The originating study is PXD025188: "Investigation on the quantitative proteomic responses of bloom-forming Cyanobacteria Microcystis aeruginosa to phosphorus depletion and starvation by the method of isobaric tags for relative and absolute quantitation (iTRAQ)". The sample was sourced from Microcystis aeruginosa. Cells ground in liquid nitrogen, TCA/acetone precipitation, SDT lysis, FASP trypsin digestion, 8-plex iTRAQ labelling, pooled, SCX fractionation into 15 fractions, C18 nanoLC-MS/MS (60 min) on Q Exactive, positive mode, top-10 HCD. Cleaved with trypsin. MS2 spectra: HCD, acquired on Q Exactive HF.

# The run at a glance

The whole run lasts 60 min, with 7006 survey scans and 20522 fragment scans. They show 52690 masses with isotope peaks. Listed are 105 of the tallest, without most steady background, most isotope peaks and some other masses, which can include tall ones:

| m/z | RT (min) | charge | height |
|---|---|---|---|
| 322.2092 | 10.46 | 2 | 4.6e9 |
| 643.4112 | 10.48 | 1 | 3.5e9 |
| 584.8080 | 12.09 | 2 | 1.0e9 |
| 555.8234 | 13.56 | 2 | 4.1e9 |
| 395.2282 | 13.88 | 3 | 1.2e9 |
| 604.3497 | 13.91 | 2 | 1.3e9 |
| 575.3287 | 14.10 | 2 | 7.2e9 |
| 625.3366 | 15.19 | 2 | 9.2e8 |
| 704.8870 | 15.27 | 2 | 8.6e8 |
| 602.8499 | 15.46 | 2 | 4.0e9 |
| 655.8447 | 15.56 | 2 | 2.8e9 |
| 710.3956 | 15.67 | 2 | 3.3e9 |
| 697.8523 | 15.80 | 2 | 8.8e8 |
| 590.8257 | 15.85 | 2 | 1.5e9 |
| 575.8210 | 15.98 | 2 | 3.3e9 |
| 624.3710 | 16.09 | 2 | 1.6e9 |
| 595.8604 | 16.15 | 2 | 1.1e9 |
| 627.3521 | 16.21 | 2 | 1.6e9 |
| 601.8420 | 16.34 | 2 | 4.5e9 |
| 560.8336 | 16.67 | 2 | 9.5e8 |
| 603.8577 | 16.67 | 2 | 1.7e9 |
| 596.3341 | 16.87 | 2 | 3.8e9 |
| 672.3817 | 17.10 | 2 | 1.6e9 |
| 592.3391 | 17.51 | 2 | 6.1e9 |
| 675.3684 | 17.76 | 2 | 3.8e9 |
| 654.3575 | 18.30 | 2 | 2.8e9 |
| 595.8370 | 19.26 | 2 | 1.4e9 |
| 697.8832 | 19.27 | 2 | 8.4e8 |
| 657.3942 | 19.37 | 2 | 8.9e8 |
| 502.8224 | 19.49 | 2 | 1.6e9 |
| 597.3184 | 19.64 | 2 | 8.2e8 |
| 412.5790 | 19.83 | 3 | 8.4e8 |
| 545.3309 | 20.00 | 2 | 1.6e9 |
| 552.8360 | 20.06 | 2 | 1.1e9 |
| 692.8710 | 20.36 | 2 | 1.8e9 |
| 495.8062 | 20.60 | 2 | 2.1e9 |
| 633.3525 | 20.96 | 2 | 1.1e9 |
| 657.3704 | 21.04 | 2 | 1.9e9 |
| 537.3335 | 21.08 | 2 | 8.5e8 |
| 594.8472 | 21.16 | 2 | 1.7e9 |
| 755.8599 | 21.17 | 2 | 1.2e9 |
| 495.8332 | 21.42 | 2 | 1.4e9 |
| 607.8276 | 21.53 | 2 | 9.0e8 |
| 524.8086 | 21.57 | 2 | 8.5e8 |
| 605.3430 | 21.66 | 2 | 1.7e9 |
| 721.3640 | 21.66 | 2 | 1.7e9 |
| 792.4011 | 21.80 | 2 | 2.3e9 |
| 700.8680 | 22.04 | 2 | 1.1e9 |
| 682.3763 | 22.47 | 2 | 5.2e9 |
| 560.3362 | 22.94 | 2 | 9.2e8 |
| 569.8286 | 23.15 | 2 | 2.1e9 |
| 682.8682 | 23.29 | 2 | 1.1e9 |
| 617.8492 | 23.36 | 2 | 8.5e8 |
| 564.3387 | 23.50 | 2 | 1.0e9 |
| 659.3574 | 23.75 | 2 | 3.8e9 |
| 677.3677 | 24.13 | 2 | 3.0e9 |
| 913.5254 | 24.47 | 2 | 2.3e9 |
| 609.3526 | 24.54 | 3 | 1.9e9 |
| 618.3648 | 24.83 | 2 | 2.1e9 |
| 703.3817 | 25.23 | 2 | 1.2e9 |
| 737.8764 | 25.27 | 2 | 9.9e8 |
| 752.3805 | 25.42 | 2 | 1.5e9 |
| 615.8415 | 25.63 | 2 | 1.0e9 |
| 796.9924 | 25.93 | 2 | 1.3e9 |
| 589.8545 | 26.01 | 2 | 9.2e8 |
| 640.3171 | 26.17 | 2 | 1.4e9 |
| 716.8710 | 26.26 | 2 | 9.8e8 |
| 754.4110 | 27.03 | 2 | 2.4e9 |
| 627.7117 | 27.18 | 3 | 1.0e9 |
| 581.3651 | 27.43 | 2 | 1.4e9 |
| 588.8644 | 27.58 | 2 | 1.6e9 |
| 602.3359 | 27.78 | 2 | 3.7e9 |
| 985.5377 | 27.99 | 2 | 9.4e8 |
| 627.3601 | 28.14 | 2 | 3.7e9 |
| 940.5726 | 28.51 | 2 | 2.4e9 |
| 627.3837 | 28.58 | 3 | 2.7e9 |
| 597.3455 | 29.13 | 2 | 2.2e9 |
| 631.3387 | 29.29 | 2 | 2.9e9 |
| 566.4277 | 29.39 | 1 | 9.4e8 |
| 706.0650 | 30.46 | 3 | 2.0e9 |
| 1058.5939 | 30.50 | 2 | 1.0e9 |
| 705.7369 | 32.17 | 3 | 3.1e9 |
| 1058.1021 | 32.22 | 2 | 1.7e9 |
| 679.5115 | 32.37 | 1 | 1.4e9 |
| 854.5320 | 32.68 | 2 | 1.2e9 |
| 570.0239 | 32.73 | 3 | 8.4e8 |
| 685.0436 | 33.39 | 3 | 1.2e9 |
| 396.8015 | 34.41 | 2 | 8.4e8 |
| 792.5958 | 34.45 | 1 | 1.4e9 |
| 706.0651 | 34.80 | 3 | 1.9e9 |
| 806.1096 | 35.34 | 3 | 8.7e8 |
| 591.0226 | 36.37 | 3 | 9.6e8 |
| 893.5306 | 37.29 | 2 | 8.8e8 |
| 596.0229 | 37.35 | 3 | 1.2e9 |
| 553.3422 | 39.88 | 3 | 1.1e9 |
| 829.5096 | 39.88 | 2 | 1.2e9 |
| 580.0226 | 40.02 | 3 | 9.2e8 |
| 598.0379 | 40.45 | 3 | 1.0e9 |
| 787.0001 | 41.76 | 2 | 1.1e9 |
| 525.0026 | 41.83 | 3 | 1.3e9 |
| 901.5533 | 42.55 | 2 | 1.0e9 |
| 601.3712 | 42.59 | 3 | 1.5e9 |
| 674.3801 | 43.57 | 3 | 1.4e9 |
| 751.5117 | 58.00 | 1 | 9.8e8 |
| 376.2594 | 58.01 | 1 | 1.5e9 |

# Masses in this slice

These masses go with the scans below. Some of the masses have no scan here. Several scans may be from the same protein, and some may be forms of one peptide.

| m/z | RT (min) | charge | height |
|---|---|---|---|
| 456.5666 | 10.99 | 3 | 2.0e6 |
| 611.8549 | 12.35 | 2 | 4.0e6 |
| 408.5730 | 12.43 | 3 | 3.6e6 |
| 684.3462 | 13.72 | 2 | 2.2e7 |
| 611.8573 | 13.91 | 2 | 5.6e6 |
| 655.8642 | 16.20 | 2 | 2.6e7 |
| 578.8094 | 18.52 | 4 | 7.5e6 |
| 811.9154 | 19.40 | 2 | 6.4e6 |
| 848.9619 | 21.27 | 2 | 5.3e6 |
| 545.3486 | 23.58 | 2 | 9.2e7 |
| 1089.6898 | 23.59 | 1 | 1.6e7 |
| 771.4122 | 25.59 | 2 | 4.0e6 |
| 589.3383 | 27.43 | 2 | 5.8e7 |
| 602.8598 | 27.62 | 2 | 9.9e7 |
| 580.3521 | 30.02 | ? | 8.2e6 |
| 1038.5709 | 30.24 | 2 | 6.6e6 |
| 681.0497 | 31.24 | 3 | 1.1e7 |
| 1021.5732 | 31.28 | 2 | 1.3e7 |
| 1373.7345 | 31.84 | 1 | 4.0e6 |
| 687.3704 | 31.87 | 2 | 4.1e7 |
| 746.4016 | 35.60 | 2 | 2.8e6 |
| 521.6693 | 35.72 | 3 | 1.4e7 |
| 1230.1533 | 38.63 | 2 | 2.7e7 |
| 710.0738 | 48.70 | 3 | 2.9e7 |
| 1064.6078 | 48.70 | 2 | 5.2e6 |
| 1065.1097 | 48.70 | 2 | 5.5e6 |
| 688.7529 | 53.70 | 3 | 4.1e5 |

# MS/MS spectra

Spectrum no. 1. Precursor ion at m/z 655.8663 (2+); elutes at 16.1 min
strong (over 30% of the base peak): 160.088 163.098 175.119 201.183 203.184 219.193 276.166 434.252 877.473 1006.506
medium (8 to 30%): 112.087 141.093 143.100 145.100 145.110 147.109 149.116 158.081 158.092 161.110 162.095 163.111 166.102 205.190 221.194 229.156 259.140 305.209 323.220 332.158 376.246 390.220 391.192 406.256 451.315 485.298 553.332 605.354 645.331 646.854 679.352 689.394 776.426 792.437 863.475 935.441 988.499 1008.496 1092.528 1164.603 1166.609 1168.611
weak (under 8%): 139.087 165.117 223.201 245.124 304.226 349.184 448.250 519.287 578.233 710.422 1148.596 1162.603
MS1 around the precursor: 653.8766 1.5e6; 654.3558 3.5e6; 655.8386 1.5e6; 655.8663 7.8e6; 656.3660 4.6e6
Best hit: (itraq8)-ETSGLAVSSR, strong, 90%
Source protein: Bifunctional pantoate ligase/cytidylate kinase (panC, B0JGJ1)
Explained peaks: y1+ 175.119; b1+ 434.252; y9+ 877.473; y1-NH3+ 158.092; b6+ 863.475; prec-H2O++ 646.854; y8+ 776.426; b5+ 792.437; imm. R-NH3 112.087; y3-NH3+ 332.158; y7+ 689.394; a1+ 406.256; b4+ 679.352; y2-NH3+ 245.124; y3+ 349.184; y5+ 519.287; y4+ 448.250

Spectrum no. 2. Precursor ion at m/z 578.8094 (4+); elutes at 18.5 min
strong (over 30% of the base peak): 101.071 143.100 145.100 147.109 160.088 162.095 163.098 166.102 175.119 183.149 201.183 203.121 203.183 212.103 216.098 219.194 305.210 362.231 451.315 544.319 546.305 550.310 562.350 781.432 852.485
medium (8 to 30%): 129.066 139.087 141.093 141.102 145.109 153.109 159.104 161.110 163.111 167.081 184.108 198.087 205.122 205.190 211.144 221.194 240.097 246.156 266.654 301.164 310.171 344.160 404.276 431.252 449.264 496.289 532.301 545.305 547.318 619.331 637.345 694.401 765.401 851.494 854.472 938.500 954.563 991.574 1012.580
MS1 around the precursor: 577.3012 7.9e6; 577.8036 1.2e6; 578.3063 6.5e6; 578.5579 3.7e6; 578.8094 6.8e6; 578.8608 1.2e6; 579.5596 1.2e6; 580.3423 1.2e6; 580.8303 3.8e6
Best hit: no reliable match

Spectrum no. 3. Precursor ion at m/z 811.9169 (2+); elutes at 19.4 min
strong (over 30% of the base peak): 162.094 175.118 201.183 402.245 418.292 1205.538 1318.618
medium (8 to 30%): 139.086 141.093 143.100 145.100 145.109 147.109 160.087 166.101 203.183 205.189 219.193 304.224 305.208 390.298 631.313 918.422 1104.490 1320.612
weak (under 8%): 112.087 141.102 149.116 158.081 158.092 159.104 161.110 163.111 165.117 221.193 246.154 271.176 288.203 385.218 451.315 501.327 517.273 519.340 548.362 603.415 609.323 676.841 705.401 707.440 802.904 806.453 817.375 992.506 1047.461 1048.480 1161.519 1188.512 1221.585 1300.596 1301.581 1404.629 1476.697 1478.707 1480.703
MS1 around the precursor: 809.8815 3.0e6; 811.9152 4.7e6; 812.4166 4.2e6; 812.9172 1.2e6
Best hit: (itraq8)-LTGETGENDNLR, very strong, 99%
Source protein: Urease subunit alpha (ureC, B0JKA1)
Explained peaks: y3+ 402.245; b1+ 418.292; b10-NH3+ 1318.618; y1+ 175.118; y11+ 1205.538; y10+ 1104.490; y8+ 918.422; y5+ 631.313; a1+ 390.298; y7+ 817.375; y2+ 288.203; b4+ 705.401; y1-NH3+ 158.092; y3-NH3+ 385.218; b2-H2O+ 501.327; prec-H2O++ 802.904; b2+ 519.340; y2-NH3+ 271.176; y4+ 517.273; b5+ 806.453; y9+ 1047.461; imm. R-NH3 112.087; b7+ 992.506; a3+ 548.362; b9+ 1221.585; y11-NH3+ 1188.512

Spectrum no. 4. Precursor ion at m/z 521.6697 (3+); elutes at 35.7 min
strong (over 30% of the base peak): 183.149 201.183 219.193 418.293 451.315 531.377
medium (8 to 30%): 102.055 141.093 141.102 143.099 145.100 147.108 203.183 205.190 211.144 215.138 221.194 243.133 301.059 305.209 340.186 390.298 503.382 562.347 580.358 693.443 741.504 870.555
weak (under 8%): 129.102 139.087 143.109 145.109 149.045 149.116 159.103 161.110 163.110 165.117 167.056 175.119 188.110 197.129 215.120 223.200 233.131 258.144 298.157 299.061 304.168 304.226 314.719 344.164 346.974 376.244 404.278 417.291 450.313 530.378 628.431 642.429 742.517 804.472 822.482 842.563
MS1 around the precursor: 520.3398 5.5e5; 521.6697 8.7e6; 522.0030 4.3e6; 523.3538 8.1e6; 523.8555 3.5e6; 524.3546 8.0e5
Best hit: (itraq8)-LPILEELK(itraq8), weak, 40%; else (itraq8)-IPILEELK(itraq8), weak, 40%; else (itraq8)-LPILELEK(itraq8), very weak, 15%
Source protein: Transposase (MAE_61550, B0JKC3), if the peptide is right
Explained peaks for the first candidate: b1+ 418.293; y1+ 451.315; intact tag 305.209; b4+ 741.504; imm. E 102.055; b5+ 870.555; a1+ 390.298; y3+ 693.443; y4+ 822.482; y4-H2O+ 804.472; a5+ 842.563; b3+ 628.431

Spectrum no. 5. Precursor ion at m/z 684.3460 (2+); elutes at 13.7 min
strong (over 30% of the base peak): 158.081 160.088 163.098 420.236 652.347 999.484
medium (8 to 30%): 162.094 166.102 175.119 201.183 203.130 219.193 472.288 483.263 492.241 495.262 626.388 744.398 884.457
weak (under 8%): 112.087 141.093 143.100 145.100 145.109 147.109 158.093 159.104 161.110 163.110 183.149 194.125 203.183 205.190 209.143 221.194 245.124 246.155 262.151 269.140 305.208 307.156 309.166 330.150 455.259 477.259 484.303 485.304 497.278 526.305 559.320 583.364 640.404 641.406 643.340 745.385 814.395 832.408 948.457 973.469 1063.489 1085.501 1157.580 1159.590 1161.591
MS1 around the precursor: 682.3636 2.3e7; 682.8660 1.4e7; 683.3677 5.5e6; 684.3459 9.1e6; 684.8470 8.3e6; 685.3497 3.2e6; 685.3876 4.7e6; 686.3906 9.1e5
Best hit: (itraq8)-DGM(ox)GQSPISR, strong, 90%
Source protein: Urease subunit alpha (ureC, B0JKA1)
Explained peaks: prec-CH4SO++ 652.347; b1+ 420.236; y9-CH4SO+ 884.457; y1+ 175.119; y7+ 744.398; y4+ 472.288; y2-NH3+ 245.124; y2+ 262.151; y4-NH3+ 455.259; b6-CH4SO+ 832.408; y1-NH3+ 158.093; y5+ 559.320; b2+ 477.259; imm. R-NH3 112.087; y9+ 948.457

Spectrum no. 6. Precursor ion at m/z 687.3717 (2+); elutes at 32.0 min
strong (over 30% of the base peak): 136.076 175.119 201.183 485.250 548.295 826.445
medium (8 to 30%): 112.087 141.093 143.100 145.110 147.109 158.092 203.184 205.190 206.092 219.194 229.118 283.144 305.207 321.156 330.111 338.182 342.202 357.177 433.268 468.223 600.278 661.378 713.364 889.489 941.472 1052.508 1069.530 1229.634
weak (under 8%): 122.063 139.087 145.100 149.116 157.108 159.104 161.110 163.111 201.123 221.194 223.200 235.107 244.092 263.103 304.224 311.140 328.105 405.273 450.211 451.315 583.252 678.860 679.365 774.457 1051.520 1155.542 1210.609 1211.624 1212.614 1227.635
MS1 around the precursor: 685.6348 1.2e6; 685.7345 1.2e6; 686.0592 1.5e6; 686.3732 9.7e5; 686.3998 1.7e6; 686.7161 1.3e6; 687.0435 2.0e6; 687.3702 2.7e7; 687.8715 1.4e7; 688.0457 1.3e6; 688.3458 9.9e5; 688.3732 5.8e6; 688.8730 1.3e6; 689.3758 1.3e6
Best hit: (itraq8)-QDLIDFYR, very strong, 99%
Source protein: Peptidase (MAE_02600, B0JM65)
Explained peaks: y3+ 485.250; y1+ 175.119; b2+ 548.295; y6+ 826.445; imm. Y 136.076; b1+ 433.268; y2-NH3+ 321.156; b5+ 889.489; y1-NH3+ 158.092; b3+ 661.378; internal-FY-CO 283.144; y7+ 941.472; y4+ 600.278; y2+ 338.182; internal-DLI 342.202; internal-DL 229.118; y3-NH3+ 468.223; imm. R-NH3 112.087; y5+ 713.364; a1+ 405.273; internal-FY 311.140; y4-NH3+ 583.252; internal-DF-CO 235.107; internal-DF 263.103; b4+ 774.457; internal-DL-CO 201.123; prec-NH3++ isotope 679.365; y1-H2O+ 157.108; prec-NH3++ 678.860

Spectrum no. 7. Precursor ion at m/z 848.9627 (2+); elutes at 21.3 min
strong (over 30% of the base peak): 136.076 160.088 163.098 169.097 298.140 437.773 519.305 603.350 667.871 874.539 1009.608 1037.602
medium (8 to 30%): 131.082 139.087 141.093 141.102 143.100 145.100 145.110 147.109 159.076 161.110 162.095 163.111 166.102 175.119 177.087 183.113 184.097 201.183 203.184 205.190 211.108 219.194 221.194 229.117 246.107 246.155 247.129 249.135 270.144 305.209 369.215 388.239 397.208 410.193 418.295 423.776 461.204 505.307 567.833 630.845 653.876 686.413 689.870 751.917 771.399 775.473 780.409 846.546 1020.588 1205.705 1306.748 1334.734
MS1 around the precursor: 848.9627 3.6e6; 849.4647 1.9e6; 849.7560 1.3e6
Best hit: (itraq8)-RQVSVYPAEVSAS, strong, 90%
Source protein: Large ribosomal subunit protein bL27 (rpmA, B0JQG5)
Explained peaks: b6++ 519.305; b6+ 1037.602; internal-PAE 298.140; b9++ 667.871; imm. Y 136.076; b8++ 603.350; a6+ 1009.608; b5+ 874.539; y2-H2O+ 159.076; b7++ 567.833; a5+ 846.546; internal-PAEV 397.208; b9+ 1334.734; b11-H2O++ 751.917; y3-H2O+ 246.107; b4+ 775.473; a9+ 1306.748; y2+ 177.087; internal-YPAE 461.204

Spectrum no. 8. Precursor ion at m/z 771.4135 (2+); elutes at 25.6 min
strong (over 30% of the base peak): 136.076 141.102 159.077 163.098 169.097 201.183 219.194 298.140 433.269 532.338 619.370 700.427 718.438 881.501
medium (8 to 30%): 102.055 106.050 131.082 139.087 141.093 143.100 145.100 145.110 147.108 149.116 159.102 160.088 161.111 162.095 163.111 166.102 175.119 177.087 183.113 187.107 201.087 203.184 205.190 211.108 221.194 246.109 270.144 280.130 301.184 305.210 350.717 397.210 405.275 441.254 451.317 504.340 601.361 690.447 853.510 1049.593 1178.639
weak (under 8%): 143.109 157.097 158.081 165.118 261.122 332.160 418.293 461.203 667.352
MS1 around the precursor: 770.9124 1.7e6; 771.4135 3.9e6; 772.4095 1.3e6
Best hit: (itraq8)-QVSVYPAEVSAS picked at isotope +1, very strong, 99%
Source protein: Large ribosomal subunit protein bL27 (rpmA, B0JQG5)
Explained peaks: b5+ 881.501; internal-PAE 298.140; b4+ 718.438; imm. Y 136.076; b1+ 433.269; y2-H2O+ 159.077; b4-H2O+ 700.427; b3+ 619.370; b2+ 532.338; b3-H2O+ 601.361; intact tag 305.210; imm. E 102.055; y3-H2O+ 246.109; b8+ 1178.639; a5+ 853.510; a4+ 690.447; internal-PAE-H2O 280.130; b7+ 1049.593; y2+ 177.087; internal-PAEV 397.210; a1+ 405.275; a2+ 504.340; y1+ 106.050; internal-YPAE 461.203; internal-YPA 332.160

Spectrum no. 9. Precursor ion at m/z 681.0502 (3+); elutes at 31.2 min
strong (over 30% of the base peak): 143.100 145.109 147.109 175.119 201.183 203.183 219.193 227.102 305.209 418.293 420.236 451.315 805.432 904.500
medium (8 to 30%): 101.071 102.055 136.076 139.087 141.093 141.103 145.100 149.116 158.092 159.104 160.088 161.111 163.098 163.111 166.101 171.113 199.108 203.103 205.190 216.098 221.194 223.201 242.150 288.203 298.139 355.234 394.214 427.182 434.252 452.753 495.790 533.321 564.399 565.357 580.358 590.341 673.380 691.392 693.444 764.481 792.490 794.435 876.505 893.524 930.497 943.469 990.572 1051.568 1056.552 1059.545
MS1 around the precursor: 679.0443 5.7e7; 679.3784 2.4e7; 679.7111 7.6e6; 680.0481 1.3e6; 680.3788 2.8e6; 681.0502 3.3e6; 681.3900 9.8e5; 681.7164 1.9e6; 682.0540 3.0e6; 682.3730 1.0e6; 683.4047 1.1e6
Best hit: (itraq8)-DIGTNVFPEAELK(itraq8), very strong, 99%
Source protein: Bifunctional pantoate ligase/cytidylate kinase (panC, B0JGJ1)
Explained peaks: y1+ 451.315; b5+ 805.432; b1+ 420.236; b6+ 904.500; intact tag 305.209; y2+ 564.399; y6+ 990.572; internal-PEA 298.139; b2+ 533.321; b3+ 590.341; y4+ 764.481; imm. E 102.055; a6+ 876.505; b7+ 1051.568; b4-H2O+ 673.380; internal-PEAE 427.182; y3+ 693.444; b4+ 691.392; y6++ 495.790; y5+ 893.524

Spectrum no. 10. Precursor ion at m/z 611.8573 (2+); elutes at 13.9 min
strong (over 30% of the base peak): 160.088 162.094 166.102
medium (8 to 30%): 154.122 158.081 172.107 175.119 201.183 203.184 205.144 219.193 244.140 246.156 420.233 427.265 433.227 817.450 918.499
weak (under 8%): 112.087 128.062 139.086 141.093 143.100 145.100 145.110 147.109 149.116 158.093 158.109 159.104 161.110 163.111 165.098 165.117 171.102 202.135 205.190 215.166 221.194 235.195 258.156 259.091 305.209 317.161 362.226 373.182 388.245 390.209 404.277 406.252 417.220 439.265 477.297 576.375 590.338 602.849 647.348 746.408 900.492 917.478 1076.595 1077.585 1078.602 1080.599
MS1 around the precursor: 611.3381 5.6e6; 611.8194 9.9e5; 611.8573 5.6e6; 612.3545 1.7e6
Best hit: (itraq8)-TAVAVSNTR, strong, 90%
Source protein: Urease subunit alpha (ureC, B0JKA1)
Explained peaks: y1+ 175.119; y8+ 817.450; y1-NH3+ 158.093; prec-H2O++ 602.849; y2-H2O+ 258.156; imm. R-NH3 112.087; y3+ 390.209; y7+ 746.408; b2+ 477.297; y6+ 647.348; y3-NH3+ 373.182

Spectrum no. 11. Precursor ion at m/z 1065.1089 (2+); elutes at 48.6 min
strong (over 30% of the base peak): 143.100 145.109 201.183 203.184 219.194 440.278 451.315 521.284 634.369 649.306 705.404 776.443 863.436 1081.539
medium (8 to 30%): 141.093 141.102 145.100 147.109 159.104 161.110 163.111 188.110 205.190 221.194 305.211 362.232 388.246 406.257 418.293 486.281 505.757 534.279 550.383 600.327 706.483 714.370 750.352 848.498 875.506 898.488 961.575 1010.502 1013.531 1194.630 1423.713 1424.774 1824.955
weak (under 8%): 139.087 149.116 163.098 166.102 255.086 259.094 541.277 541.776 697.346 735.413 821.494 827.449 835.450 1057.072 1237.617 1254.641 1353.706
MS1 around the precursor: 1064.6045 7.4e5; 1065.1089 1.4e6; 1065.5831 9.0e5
Best hit: (itraq8)-GGDDTLFALIDGVVK(itraq8) picked at isotope +1, very strong, 99%
Source protein: Large ribosomal subunit protein bL27 (rpmA, B0JQG5)
Explained peaks: y1+ 451.315; b4+ 649.306; b8+ 1081.539; b6+ 863.436; b3+ 534.279; b7+ 1010.502; b1+ 362.232; b9+ 1194.630; y2+ 550.383; b5+ 750.352; intact tag 305.211; y5+ 821.494

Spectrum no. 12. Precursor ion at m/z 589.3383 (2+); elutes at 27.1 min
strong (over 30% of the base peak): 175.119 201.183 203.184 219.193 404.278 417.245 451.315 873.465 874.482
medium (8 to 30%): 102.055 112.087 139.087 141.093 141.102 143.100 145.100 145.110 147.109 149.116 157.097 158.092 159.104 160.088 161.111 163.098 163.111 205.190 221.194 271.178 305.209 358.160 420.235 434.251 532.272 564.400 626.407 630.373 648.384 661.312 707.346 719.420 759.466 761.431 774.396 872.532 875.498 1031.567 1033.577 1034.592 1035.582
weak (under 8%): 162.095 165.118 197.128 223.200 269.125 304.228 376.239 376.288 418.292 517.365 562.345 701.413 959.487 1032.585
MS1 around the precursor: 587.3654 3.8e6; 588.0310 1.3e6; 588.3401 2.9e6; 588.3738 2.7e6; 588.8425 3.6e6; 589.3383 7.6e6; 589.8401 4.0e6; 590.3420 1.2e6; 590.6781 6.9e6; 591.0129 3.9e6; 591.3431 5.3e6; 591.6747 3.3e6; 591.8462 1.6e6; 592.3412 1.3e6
Best hit: (itraq8)-VIEDLER, very strong, 99%
Source protein: Uncharacterized protein (MAE_45690, B0JUE3)
Explained peaks: y1+ 175.119; y3+ 417.245; b1+ 404.278; intact tag 305.209; y6+ 774.396; b4+ 761.431; y1-NH3+ 158.092; y4+ 532.272; imm. E 102.055; imm. R-NH3 112.087; internal-IED 358.160; y5+ 661.312; b2+ 517.365; a1+ 376.288

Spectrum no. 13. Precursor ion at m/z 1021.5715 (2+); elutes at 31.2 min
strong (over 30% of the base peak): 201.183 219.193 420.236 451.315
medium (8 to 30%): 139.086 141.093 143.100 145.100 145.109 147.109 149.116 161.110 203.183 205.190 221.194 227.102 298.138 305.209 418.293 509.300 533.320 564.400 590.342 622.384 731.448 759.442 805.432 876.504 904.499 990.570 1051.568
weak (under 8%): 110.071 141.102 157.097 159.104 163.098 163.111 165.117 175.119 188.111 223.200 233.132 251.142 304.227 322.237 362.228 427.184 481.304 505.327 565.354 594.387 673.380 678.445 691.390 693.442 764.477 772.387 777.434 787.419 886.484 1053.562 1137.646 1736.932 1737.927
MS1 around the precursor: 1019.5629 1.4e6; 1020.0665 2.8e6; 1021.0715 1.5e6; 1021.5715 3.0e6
Best hit: (itraq8)-DIGTNVFPEAELK(itraq8) picked at isotope +1, very strong, 99%
Source protein: Bifunctional pantoate ligase/cytidylate kinase (panC, B0JGJ1)
Explained peaks: b1+ 420.236; y1+ 451.315; b5+ 805.432; b6+ 904.499; b7+ 1051.568; b2+ 533.320; y6+ 990.570; intact tag 305.209; y2+ 564.400; b3+ 590.342; a6+ 876.504; internal-PEA 298.138; y4+ 764.477; y7+ 1137.646; b4+ 691.390; b5-H2O+ 787.419; a2+ 505.327; y3+ 693.442; b4-H2O+ 673.380; a5+ 777.434; b6-H2O+ 886.484

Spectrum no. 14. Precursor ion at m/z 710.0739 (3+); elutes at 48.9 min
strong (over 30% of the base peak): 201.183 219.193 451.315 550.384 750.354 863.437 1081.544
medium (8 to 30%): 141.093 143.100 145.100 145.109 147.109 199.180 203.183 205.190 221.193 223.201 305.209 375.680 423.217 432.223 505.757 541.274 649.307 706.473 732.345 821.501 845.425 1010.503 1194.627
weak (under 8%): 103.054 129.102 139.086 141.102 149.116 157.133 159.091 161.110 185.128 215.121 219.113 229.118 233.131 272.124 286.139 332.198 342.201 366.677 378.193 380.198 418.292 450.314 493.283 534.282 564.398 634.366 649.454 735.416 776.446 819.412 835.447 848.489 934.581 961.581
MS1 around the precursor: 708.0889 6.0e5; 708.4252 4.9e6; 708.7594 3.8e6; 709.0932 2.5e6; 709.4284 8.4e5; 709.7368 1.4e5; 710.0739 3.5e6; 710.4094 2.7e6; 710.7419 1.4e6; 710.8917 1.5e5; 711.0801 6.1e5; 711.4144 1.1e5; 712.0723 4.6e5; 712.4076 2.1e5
Best hit: (itraq8)-GGDDTLFALIDGVVK(itraq8), very strong, 99%
Source protein: Large ribosomal subunit protein bL27 (rpmA, B0JQG5)
Explained peaks: y1+ 451.315; b6+ 863.437; y2+ 550.384; b8+ 1081.544; b5+ 750.354; b7+ 1010.503; y5+ 821.501; y4+ 706.473; intact tag 305.209; b5-H2O+ 732.345; b4+ 649.307; b9+ 1194.627; b6-H2O+ 845.425; internal-FA 219.113; internal-IDG 286.139; a6+ 835.447; internal-DGV 272.124; y6+ 934.581; internal-ID 229.118; y3+ 649.454; b3+ 534.282; internal-AL 185.128; internal-LID 342.201; internal-AL-CO 157.133

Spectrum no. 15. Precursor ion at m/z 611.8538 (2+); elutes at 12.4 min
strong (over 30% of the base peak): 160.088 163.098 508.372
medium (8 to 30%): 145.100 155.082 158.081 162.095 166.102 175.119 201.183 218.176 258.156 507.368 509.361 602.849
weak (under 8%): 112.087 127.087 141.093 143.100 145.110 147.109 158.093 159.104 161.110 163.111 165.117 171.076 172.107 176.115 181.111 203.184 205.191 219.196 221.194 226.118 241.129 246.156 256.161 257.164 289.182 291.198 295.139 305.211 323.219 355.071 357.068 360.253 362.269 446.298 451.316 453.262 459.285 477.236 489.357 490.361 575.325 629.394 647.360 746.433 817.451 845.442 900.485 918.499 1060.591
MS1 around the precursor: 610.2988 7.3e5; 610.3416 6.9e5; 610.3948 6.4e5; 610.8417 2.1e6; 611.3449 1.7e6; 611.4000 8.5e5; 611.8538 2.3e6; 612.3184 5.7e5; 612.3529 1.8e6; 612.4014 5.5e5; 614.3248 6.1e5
The same precursor as scan 10. The peaks in common include scan 10's y1+, y6+ and y8+.
Best hit: (itraq8)-TAVAVSNTR, strong, 90%
Source protein: Urease subunit alpha (ureC, B0JKA1)
Explained peaks: prec-H2O++ 602.849; y2-H2O+ 258.156; y1+ 175.119; intact tag 305.211; b4-H2O+ 629.394; y6+ 647.360; y1-NH3+ 158.093; b2-H2O+ 459.285; y4+ 477.236; y8+ 817.451; imm. R-NH3 112.087

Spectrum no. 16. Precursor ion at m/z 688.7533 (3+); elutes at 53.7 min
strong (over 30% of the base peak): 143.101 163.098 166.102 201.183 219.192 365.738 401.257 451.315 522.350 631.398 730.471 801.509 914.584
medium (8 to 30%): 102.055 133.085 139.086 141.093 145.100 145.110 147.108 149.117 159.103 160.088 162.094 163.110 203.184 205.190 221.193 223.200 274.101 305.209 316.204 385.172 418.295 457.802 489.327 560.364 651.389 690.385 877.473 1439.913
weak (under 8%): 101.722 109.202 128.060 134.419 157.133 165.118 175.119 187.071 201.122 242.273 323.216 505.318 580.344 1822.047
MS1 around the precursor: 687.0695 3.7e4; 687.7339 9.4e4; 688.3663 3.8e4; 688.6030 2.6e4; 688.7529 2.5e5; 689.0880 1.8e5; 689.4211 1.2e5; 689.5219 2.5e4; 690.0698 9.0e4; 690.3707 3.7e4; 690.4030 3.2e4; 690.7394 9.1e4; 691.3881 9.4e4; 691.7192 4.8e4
Best hit: (itraq8)-LAAAVALISGEIEAK(itraq8), very strong, 99%
Source protein: Putative acyl-carrier-protein (MAE_59950, B0JJW3)
Explained peaks: b6+ 801.509; y1+ 451.315; y2+ 522.350; b4+ 631.398; b5+ 730.471; b7+ 914.584; b3+ 560.364; intact tag 305.209; b1+ 418.295; b2+ 489.327; y3+ 651.389; imm. E 102.055; internal-SGE 274.101; y2-NH3+ 505.318; internal-IS 201.122; internal-GE 187.071

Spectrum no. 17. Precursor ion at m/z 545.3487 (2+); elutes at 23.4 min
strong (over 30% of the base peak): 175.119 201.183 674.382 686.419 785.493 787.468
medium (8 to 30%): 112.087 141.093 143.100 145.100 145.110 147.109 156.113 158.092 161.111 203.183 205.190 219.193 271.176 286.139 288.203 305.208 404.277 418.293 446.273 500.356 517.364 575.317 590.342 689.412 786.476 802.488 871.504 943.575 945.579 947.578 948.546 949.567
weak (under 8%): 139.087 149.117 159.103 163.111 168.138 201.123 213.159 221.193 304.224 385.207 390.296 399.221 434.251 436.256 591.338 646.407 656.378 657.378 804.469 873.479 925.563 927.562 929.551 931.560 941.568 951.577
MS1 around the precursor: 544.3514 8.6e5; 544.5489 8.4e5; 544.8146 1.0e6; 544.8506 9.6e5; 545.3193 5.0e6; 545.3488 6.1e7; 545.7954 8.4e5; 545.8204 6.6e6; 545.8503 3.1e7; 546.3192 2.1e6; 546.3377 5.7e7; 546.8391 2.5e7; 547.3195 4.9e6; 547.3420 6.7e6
Best hit: (itraq8)-VGEVIIR, very strong, 98%
Source protein: Urease subunit alpha (ureC, B0JKA1)
Explained peaks: y1+ 175.119; y6+ 686.419; b1+ 404.277; b4+ 689.412; y2-NH3+ 271.176; y1-NH3+ 158.092; b3+ 590.342; y4+ 500.356; internal-GEV 286.139; b5+ 802.488; y2+ 288.203; imm. R-NH3 112.087; internal-GEVI 399.221
Probable co-eluting peptide: (itraq8)-IVEASLR, charge 2, m/z 546.34; its peaks: y4+ 446.273; b2+ 517.364; y5+ 575.317; b3+ 646.407; y6+ 674.382

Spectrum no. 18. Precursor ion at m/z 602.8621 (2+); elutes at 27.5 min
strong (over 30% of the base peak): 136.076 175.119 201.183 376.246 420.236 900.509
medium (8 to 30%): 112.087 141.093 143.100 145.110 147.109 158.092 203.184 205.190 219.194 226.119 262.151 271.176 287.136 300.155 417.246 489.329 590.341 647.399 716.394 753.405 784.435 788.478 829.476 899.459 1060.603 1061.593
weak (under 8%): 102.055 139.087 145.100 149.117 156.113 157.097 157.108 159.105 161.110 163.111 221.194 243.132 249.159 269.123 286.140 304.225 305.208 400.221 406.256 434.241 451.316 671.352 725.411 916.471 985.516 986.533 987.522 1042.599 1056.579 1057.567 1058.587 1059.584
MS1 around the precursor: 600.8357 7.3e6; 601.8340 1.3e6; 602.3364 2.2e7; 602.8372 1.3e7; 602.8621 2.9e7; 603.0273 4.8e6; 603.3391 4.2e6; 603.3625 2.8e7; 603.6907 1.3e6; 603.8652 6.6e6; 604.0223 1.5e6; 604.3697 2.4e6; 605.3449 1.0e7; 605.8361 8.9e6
Best hit: (itraq8)-AILGEIER, strong, 90%
Source protein: Peptidase (MAE_02600, B0JM65)
Explained peaks: y1+ 175.119; b1+ 376.246; y1-NH3+ 158.092; y7+ 829.476; b2+ 489.329; y6+ 716.394; y3+ 417.246; b5+ 788.478; imm. R-NH3 112.087; internal-LGE 300.155; y2-NH3+ 287.136; imm. E 102.055; y1-H2O+ 157.108; y3-NH3+ 400.221
Probable co-eluting peptide: (itraq8)-DIGYYIR, charge 2, m/z 602.34; its peaks: b3+ 590.341; y5+ 671.352; b4+ 753.405; y6+ 784.435; b5+ 916.471

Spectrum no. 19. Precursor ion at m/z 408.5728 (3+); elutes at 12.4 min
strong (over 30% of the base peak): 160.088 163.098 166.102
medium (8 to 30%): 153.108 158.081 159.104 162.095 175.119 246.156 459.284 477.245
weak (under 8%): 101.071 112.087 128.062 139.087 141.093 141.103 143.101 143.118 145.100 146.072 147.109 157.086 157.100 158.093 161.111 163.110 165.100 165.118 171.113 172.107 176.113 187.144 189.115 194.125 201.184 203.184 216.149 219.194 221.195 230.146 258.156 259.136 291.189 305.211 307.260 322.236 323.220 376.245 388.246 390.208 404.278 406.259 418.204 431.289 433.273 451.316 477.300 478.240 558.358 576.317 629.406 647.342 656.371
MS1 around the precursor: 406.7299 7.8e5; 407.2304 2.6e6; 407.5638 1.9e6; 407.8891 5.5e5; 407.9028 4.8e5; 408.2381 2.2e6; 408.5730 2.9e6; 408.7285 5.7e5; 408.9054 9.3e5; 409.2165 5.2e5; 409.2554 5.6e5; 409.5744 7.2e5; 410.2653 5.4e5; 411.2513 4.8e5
Best hit: (itraq8)-TAVAVSNTR picked at isotope +1, strong, 90%
Source protein: Urease subunit alpha (ureC, B0JKA1)
Explained peaks: b2-H2O+ 459.284; y1+ 175.119; y4+ 477.245; y2-H2O+ 258.156; b2+ 477.300; y6+ 647.342; intact tag 305.211; y5+ 576.317; b3-H2O+ 558.358; y1-NH3+ 158.093; imm. R-NH3 112.087; y2-NH3+ 259.136; b1+ 406.259; y3+ 390.208

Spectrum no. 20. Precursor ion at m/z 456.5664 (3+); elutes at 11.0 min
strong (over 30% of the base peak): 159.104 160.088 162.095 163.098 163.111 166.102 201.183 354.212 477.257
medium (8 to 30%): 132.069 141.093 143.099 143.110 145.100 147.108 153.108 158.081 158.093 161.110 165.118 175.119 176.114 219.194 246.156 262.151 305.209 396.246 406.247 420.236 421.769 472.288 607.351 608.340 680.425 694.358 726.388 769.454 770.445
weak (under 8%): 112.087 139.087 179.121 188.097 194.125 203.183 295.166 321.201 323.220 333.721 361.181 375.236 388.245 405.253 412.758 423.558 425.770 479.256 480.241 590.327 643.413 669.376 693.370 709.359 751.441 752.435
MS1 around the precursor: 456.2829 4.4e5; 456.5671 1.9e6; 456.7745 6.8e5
Same neutral mass as scan 5, in a different charge state, but 3 min earlier. The peaks in common include scan 5's b1+, b2+, y1+, y2+ and y4+.
Best hit: (itraq8)-DGM(ox)GQSPISR, strong, 90%
Source protein: Urease subunit alpha (ureC, B0JKA1)
Explained peaks: b2+ 477.257; y1+ 175.119; b1+ 420.236; y2+ 262.151; y4+ 472.288; y1-NH3+ 158.093; y7-H2O+ 726.388; y3+ 375.236; y6-H2O+ 669.376; imm. R-NH3 112.087

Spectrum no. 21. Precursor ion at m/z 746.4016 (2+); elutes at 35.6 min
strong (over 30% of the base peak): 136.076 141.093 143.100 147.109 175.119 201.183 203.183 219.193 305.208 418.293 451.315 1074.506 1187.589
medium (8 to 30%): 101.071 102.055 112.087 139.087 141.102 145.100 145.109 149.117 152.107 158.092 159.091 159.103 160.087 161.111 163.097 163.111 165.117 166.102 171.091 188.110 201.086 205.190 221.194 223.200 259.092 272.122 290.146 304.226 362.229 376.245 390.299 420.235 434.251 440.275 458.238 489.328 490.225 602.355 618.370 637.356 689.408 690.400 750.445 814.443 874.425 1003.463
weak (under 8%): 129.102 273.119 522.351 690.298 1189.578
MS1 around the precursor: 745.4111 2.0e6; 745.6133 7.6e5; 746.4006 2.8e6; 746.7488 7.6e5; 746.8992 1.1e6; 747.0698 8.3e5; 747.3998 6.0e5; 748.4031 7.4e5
Best hit: (itraq8)-IAEALAEAEN(deam)R, very strong, 99%
Source protein: ATP synthase subunit b (atpF, B0JWU9)
Explained peaks: y1+ 175.119; b1+ 418.293; intact tag 305.208; y10+ 1074.506; y2+ 290.146; y8+ 874.425; y4+ 490.225; a1+ 390.299; b2+ 489.328; y1-NH3+ 158.092; imm. E 102.055; y9+ 1003.463; b3+ 618.370; imm. R-NH3 112.087; b4+ 689.408; internal-AEA 272.122; y2-NH3+ 273.119; y6+ 690.298

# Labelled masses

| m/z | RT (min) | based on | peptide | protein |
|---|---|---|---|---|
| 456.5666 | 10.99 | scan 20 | (itraq8)-DGM(ox)GQSPISR | ureC |
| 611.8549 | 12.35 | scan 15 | (itraq8)-TAVAVSNTR | ureC |
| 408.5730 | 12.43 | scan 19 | (itraq8)-TAVAVSNTR picked at isotope +1 | ureC |
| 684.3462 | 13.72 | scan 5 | (itraq8)-DGM(ox)GQSPISR | ureC |
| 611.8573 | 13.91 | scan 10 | (itraq8)-TAVAVSNTR | ureC |
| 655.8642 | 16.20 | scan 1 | (itraq8)-ETSGLAVSSR | panC |
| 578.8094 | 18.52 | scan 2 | not assigned | - |
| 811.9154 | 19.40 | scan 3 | (itraq8)-LTGETGENDNLR | ureC |
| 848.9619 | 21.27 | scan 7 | (itraq8)-RQVSVYPAEVSAS | rpmA |
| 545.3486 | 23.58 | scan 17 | (itraq8)-VGEVIIR | ureC |
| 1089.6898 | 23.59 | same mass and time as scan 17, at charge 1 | (itraq8)-VGEVIIR | ureC |
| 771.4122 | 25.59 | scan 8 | (itraq8)-QVSVYPAEVSAS picked at isotope +1 | rpmA |
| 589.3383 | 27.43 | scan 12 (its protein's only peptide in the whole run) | (itraq8)-VIEDLER | Uncharacterized protein (B0JUE3) (rests on one peptide) |
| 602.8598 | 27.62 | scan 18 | (itraq8)-AILGEIER | Peptidase (B0JM65) |
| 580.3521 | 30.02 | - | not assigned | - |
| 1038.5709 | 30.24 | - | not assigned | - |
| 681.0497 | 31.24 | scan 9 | (itraq8)-DIGTNVFPEAELK(itraq8) | panC |
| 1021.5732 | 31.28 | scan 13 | (itraq8)-DIGTNVFPEAELK(itraq8) picked at isotope +1 | panC |
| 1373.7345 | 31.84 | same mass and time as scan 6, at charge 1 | (itraq8)-QDLIDFYR | Peptidase (B0JM65) |
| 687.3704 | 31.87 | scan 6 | (itraq8)-QDLIDFYR | Peptidase (B0JM65) |
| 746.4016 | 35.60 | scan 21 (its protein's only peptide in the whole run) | (itraq8)-IAEALAEAEN(deam)R | atpF (rests on one peptide) |
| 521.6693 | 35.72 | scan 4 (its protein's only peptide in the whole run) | (itraq8)-LPILEELK(itraq8) (only a guess) | Transposase (B0JKC3), if the peptide is right (rests on one peptide) |
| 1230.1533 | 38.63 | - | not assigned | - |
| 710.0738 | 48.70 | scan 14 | (itraq8)-GGDDTLFALIDGVVK(itraq8) | rpmA |
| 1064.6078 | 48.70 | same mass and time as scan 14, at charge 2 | (itraq8)-GGDDTLFALIDGVVK(itraq8) | rpmA |
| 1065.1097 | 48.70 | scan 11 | (itraq8)-GGDDTLFALIDGVVK(itraq8) picked at isotope +1 | rpmA |
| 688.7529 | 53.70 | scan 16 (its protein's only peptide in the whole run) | (itraq8)-LAAAVALISGEIEAK(itraq8) | Putative acyl-carrier-protein (B0JJW3) (rests on one peptide) |

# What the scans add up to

- Scans 1, 9 and 13: 2 peptides of Bifunctional pantoate ligase/cytidylate kinase (panC, B0JGJ1). These scans cover residues 183-192 and 418-430 of its 516 residues.
- Scans 3, 5, 10, 15, 17, 19 and 20: 4 peptides of Urease subunit alpha (ureC, B0JKA1). These scans cover residues 54-63, 369-375, 390-401 and 512-520 of its 569 residues.
- Scans 6 and 18: 2 peptides of Peptidase (MAE_02600, B0JM65). These scans cover residues 216-223 and 366-373 of its 482 residues.
- Scans 7, 8, 11 and 14: 3 peptides of Large ribosomal subunit protein bL27 (rpmA, B0JQG5). These scans cover residues 54-68 and 77-89 of its 89 residues.